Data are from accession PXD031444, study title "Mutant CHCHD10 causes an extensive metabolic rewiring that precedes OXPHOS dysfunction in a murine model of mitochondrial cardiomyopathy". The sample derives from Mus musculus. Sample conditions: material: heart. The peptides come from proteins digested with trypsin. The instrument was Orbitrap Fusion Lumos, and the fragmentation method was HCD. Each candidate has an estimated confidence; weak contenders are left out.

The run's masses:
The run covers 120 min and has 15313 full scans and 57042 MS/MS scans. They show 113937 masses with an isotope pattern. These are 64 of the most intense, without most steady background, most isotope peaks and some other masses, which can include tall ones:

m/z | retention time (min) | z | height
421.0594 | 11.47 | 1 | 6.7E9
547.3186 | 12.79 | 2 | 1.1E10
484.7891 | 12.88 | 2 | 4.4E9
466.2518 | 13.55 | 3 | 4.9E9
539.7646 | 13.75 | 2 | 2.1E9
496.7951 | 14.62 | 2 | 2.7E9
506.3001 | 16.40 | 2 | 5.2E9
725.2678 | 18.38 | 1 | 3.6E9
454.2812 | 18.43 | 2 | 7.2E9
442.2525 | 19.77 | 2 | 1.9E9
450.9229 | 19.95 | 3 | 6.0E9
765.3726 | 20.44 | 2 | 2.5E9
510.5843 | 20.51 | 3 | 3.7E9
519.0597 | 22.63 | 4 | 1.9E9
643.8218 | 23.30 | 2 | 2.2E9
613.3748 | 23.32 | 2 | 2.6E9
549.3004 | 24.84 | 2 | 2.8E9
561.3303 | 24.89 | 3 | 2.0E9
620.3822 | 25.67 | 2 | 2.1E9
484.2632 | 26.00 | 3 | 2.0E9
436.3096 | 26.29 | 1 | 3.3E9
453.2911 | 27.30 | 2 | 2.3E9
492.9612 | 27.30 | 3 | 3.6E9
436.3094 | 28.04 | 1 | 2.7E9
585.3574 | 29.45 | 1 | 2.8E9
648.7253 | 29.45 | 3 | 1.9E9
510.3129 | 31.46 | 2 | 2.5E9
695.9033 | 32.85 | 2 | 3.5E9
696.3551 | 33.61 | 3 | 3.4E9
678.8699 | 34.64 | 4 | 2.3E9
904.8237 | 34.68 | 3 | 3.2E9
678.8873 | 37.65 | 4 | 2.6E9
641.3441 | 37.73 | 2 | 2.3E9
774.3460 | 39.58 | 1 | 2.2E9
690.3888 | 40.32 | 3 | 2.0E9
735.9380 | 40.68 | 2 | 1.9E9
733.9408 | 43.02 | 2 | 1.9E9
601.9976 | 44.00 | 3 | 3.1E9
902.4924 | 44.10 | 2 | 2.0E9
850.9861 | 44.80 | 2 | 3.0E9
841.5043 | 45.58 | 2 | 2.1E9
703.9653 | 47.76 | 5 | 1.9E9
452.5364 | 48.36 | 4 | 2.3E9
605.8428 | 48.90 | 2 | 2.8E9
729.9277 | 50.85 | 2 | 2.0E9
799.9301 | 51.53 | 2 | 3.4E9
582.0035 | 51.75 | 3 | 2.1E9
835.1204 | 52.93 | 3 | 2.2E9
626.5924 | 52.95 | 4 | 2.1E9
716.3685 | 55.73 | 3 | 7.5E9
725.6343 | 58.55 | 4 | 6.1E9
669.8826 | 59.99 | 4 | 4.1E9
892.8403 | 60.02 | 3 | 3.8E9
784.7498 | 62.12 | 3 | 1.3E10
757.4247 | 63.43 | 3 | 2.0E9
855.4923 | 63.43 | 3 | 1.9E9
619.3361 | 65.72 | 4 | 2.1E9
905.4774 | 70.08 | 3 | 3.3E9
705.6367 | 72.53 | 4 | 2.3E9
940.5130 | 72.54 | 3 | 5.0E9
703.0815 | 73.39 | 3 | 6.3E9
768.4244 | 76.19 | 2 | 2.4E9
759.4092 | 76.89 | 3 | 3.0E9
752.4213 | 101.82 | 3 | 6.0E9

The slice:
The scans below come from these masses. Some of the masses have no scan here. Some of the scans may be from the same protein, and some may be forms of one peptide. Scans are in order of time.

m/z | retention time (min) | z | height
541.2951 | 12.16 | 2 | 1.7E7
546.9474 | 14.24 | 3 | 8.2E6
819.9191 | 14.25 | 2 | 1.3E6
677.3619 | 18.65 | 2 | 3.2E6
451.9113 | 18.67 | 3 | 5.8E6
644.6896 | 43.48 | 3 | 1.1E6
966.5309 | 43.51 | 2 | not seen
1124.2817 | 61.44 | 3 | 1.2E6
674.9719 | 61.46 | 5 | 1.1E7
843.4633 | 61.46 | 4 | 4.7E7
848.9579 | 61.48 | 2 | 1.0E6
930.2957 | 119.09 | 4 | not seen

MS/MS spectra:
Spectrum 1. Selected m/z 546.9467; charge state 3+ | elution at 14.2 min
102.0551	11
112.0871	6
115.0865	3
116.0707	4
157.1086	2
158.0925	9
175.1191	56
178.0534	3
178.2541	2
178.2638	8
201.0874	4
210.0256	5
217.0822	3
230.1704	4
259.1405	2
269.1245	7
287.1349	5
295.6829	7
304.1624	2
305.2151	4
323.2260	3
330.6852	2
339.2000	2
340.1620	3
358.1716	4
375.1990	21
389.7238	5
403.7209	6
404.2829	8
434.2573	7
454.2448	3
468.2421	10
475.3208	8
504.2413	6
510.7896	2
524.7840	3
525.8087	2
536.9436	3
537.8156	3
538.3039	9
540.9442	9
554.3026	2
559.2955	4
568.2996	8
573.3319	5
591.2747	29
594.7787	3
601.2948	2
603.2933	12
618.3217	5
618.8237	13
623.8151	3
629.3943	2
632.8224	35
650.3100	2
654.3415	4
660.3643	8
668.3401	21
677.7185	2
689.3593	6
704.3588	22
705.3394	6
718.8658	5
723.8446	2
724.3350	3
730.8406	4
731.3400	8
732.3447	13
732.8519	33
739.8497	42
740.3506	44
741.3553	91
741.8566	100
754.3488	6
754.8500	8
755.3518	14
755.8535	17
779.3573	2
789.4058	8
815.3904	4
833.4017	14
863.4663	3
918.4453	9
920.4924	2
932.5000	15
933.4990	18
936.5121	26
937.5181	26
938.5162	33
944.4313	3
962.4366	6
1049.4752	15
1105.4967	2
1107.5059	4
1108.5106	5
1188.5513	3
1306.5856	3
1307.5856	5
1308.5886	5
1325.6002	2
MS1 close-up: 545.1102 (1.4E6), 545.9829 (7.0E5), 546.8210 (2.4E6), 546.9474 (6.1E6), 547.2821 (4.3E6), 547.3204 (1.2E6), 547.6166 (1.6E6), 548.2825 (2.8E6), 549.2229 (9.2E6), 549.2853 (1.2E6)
Fragment matches:
mz,ion
175.1191,y_1
632.8224,b_8++
591.2747,y_5
704.3588,y_6
375.1990,y_3
668.3401,b_9++
1049.4752,y_9
833.4017,y_7
603.2933,y_10++
102.0551,imm. E
468.2421,b_5++
918.4453,b_5-NH3
540.9442,prec-H2O+++
158.0925,y_1-NH3
789.4058,b_4-NH3
660.3643,b_3-NH3
568.2996,b_7++
434.2573,b_1
295.6829,b_2++
504.2413,y_4
403.7209,b_4++
962.4366,y_8
112.0871,imm. R-NH3
573.3319,b_2-NH3
287.1349,y_2-NH3
305.2151,intact tag
559.2955,b_7-H2O++
358.1716,y_3-NH3
815.3904,y_7-H2O
1188.5513,y_10-NH3
524.7840,b_6++
594.7787,y_10-NH3++
944.4313,y_8-H2O
623.8151,b_8-H2O++
304.1624,y_2
330.6852,b_3-NH3++
339.2000,b_3++
157.1086,y_1-H2O
Putative peptide: (+304.21)-ERSEELSEAER [very strong]

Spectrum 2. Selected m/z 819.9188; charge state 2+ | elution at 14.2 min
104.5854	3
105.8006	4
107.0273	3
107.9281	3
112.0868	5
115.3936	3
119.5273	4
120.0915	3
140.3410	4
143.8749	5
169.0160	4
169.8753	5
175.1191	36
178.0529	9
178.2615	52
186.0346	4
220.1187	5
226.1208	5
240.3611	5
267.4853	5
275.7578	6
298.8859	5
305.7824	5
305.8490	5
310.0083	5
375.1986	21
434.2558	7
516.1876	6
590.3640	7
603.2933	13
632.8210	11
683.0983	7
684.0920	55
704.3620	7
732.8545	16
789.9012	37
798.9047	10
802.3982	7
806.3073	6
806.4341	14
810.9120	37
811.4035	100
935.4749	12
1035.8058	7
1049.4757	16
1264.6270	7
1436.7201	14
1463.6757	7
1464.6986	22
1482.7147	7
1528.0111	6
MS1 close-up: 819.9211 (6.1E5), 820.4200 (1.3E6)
Same neutral mass as scan 1, in a different charge state and at about the same time. Shared peaks include scan 1's b_1, b_8++, y_1, y_3, y_6, y_9 and y_10++.
Fragment matches:
mz,ion
811.4035,prec-NH3++
810.9120,prec-H2O++
175.1191,y_1
1464.6986,b_10
375.1986,y_3
732.8545,b_10++
1049.4757,y_9
1436.7201,a_10
806.4341,b_4
603.2933,y_10++
935.4749,b_5
632.8210,b_8++
1264.6270,b_8
704.3620,y_6
434.2558,b_1
590.3640,b_2
112.0868,imm. R-NH3
Putative peptide: (+304.21)-ERSEELSEAER [very strong]

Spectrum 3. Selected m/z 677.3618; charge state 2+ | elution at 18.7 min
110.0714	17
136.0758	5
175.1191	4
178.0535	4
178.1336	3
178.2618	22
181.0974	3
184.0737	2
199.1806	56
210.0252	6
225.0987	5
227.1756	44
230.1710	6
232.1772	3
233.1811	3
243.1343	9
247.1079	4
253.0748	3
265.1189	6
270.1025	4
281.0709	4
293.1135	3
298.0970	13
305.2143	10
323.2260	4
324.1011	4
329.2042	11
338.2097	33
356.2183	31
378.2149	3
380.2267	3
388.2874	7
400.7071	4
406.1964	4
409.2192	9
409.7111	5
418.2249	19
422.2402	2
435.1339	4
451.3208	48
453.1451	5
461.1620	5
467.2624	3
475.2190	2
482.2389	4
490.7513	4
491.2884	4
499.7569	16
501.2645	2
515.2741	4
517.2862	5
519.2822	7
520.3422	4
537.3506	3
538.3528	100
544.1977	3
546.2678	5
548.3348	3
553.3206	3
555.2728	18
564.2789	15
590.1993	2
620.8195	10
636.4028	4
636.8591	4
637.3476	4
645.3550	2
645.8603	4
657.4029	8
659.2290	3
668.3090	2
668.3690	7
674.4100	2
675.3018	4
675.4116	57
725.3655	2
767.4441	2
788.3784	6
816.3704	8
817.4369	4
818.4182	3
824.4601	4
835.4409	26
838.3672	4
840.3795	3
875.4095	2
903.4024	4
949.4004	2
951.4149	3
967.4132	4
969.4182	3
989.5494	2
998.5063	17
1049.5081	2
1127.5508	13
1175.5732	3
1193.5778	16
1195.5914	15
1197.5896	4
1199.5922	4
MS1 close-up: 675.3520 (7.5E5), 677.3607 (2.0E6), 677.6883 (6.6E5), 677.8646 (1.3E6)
Fragment matches:
mz,ion
538.3528,y_2
675.4116,y_3
199.1806,a_2
451.3208,y_1
227.1756,b_2
338.2097,b_3-H2O
356.2183,b_3
835.4409,y_4
418.2249,y_4++
555.2728,y_6-H2O++
998.5063,y_5
110.0714,imm. H
499.7569,y_5++
564.2789,y_6++
1127.5508,y_6
298.0970,int. C(+57.02)H
620.8195,y_7++
305.2143,intact tag
409.2192,y_4-H2O++
243.1343,int. IE
657.4029,y_3-H2O
816.3704,b_6
519.2822,b_4
788.3784,a_6
265.1189,int. EY-CO
409.7111,y_4-NH3++
453.1451,int. EYC(+57.02)
136.0758,imm. Y
461.1620,int. YC(+57.02)H
225.0987,int. HS
903.4024,b_7
520.3422,y_2-H2O
435.1339,int. EYC(+57.02)-H2O
406.1964,int. IEY
491.2884,a_4
270.1025,int. C(+57.02)H-CO
490.7513,y_5-H2O++
817.4369,y_4-H2O
324.1011,int. YC(+57.02)
293.1135,int. EY
818.4182,y_4-NH3
590.1993,int. EYC(+57.02)H
875.4095,a_7
Putative peptide: LIEYC(+57.02)HSK(+304.21) [very strong]

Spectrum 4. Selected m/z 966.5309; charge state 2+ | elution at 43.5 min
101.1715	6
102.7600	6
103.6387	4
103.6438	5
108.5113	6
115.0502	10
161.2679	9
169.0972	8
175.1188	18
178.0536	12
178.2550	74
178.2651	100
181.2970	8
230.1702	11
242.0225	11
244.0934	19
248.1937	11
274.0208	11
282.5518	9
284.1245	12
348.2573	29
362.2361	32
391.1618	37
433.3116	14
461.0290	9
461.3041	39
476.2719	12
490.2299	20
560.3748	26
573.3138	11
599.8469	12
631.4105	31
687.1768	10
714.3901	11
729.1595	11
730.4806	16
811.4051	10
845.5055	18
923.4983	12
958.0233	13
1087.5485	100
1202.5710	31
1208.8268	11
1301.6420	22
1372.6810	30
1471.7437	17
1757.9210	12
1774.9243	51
Fragment matches:
mz,ion
1087.5485,y_12
461.3041,b_2
362.2361,b_1
631.4105,b_4
1202.5710,y_13
1372.6810,y_15
560.3748,b_3
1301.6420,y_14
845.5055,b_6
175.1188,y_1
1471.7437,y_16
730.4806,b_5
433.3116,a_2
1757.9210,b_17
714.3901,y_8
115.0502,int. GG
811.4051,y_9-NH3
169.0972,int. PA
Putative peptide: (+304.21)-GVVAVDSTANGGPALGSR [strong]

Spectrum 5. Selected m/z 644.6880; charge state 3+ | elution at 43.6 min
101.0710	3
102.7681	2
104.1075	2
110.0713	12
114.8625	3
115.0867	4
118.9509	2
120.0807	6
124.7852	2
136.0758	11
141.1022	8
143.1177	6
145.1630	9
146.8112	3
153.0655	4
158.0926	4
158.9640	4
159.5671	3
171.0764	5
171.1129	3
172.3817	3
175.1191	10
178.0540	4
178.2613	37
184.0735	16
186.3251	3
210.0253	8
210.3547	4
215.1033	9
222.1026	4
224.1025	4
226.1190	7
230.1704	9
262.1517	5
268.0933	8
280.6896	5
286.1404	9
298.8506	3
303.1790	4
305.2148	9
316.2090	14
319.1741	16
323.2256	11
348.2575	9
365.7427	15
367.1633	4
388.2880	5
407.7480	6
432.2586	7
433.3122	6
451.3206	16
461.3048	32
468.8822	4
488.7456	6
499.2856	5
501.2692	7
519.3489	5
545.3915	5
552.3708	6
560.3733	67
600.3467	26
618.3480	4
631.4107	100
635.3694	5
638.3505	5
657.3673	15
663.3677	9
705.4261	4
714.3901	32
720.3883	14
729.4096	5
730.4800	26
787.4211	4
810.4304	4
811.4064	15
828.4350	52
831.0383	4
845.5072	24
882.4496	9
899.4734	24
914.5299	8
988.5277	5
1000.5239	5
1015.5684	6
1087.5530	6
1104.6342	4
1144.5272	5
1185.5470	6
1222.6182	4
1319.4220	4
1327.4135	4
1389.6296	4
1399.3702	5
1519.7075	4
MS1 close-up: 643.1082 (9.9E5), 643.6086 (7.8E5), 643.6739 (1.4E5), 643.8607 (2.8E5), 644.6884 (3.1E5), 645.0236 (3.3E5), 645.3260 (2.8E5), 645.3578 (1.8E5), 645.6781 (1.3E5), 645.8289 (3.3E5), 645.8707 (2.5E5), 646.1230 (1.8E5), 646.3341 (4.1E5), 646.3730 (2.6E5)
Same neutral mass as scan 4, at another charge and at about the same time. Shared peaks include scan 4's b_2, b_3, b_4, b_5, b_6, y_1, y_8 and y_12.
Fragment matches:
mz,ion
631.4107,b_4
560.3733,b_3
828.4350,y_9
714.3901,y_8
461.3048,b_2
730.4800,b_5
600.3467,y_6
899.4734,y_10
845.5072,b_6
319.1741,y_3
811.4064,y_9-NH3
657.3673,y_7
175.1191,y_1
215.1033,int. VD
286.1404,int. AVD
305.2148,intact tag
882.4496,y_10-NH3
914.5299,b_7-H2O
226.1190,int. GPA
432.2586,y_4
1185.5470,y_13-NH3
1015.5684,b_8-H2O
143.1177,int. VA-CO
1087.5530,y_12
433.3122,a_2
262.1517,y_2
1000.5239,y_11
810.4304,y_9-H2O
1104.6342,b_9
158.0926,y_1-NH3
171.1129,int. VA
Putative peptide: (+304.21)-GVVAVDSTANGGPALGSR [very strong]

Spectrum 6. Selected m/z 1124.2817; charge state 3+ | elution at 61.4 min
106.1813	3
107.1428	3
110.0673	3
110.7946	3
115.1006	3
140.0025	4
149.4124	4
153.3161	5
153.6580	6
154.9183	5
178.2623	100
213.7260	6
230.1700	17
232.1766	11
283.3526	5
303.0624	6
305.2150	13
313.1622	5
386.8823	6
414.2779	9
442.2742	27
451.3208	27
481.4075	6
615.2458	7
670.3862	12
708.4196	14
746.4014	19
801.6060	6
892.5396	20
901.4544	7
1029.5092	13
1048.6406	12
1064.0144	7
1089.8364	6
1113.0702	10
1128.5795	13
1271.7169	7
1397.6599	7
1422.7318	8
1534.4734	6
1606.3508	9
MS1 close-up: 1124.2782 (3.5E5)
Fragment matches:
mz,ion
442.2742,b_1
451.3208,y_1
892.5396,y_5
708.4196,y_3
305.2150,intact tag
1029.5092,b_6
1128.5795,b_7
1048.6406,y_7
670.3862,b_3
414.2779,a_1
901.4544,b_5
Putative peptide: (+304.21)-HIDC(+57.02)AQVYQNEK(+304.21)EVGVALQEK(+304.21) [strong]

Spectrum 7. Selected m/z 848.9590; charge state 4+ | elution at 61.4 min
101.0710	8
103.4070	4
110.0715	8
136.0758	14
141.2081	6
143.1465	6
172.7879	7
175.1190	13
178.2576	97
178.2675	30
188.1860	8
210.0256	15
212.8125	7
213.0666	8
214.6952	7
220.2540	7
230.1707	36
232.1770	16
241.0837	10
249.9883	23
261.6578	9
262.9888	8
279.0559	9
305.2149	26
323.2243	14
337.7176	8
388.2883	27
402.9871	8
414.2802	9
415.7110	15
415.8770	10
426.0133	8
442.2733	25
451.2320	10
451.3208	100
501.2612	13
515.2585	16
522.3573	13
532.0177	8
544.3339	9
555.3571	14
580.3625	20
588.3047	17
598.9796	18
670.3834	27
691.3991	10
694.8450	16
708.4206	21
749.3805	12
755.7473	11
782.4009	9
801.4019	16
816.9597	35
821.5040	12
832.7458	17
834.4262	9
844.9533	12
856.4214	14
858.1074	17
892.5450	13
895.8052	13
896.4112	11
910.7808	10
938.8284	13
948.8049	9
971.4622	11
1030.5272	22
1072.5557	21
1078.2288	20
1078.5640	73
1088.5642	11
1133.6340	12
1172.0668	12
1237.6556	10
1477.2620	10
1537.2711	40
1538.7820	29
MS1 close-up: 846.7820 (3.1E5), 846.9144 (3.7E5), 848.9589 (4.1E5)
Against scan 6, this peptide measures about 21.98 Da heavier. Recurring here: scan 6's b_1, b_3, y_1, y_3 and y_5.
Fragment matches:
mz,ion
451.3208,y_1
670.3834,b_3
305.2149,intact tag
442.2733,b_1
708.4206,y_3
580.3625,y_2
858.1074,b_17+++
801.4019,b_15+++
515.2585,b_6++
415.7110,b_4++
136.0758,imm. Y
555.3571,b_2
892.5450,y_5
895.8052,b_18+++
821.5040,y_4
749.3805,b_13+++
755.7473,y_14+++
691.3991,y_3-NH3
451.2320,b_5++
834.4262,b_16+++
414.2802,a_1
782.4009,b_14+++
110.0715,imm. H
101.0710,imm. Q
Putative peptide: (+304.21)-HIDC(+57.02)AQVYQNEK(+304.21)EVGVALQEK(+304.21) with a sodium ion in place of a proton (+21.982 Da); the site is not settled [strong]

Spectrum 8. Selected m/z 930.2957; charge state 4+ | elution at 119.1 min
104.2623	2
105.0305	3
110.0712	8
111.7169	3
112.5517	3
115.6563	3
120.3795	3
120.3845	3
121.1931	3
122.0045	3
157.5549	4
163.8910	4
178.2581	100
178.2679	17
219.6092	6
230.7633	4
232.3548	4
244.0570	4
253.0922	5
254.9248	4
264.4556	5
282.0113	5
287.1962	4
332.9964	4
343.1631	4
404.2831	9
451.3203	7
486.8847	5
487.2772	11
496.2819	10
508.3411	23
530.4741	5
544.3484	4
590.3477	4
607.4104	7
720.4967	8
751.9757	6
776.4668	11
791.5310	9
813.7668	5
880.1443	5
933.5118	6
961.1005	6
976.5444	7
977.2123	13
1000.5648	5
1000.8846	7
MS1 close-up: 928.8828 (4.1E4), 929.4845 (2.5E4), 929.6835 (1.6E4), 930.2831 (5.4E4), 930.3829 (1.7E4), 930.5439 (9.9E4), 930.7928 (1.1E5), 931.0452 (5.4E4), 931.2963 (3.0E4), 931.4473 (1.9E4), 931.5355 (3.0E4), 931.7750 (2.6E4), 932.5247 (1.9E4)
Fragment matches:
mz,ion
508.3411,y_2
776.4668,b_5
791.5310,y_5
404.2831,b_1
720.4967,y_4
110.0712,imm. H
451.3203,y_1
607.4104,y_3
976.5444,b_22+++
961.1005,y_13++
343.1631,int. VEN
Putative peptide: (+304.21)-VMGALNTVVENLHDPDK(+304.21)VSSVLALVGK(+304.21) [strong]

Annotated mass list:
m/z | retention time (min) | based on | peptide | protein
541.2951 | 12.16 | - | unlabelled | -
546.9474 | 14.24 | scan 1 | (+304.21)-ERSEELSEAER | Cygb
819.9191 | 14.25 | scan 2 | (+304.21)-ERSEELSEAER | Cygb
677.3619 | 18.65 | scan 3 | LIEYC(+57.02)HSK(+304.21) | Akr1b1
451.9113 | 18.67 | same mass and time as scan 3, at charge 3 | LIEYC(+57.02)HSK(+304.21) | Akr1b1
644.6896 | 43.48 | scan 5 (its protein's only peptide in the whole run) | (+304.21)-GVVAVDSTANGGPALGSR | Slc1a5 (rests on one peptide)
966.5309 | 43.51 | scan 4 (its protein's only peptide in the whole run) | (+304.21)-GVVAVDSTANGGPALGSR | Slc1a5 (rests on one peptide)
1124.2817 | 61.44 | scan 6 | (+304.21)-HIDC(+57.02)AQVYQNEK(+304.21)EVGVALQEK(+304.21) | Akr1b1
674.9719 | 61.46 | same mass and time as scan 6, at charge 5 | (+304.21)-HIDC(+57.02)AQVYQNEK(+304.21)EVGVALQEK(+304.21) | Akr1b1
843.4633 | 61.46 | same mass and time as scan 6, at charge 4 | (+304.21)-HIDC(+57.02)AQVYQNEK(+304.21)EVGVALQEK(+304.21) | Akr1b1
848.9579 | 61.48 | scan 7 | (+304.21)-HIDC(+57.02)AQVYQNEK(+304.21)EVGVALQEK(+304.21) with a sodium ion in place of a proton (+21.982 Da); the site is not settled | Akr1b1
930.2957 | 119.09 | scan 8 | (+304.21)-VMGALNTVVENLHDPDK(+304.21)VSSVLALVGK(+304.21) | Cygb

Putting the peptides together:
- Scans 1, 2 and 8: 2 peptides of Cytoglobin (Cygb, Q9CX80). These scans cover residues 14-24 and 85-111 of its 190 residues.
- Scans 3, 6 and 7: 2 peptides of Aldo-keto reductase family 1 member B1 (Akr1b1, P45376). These scans cover residues 42-62 and 196-203 of its 316 residues.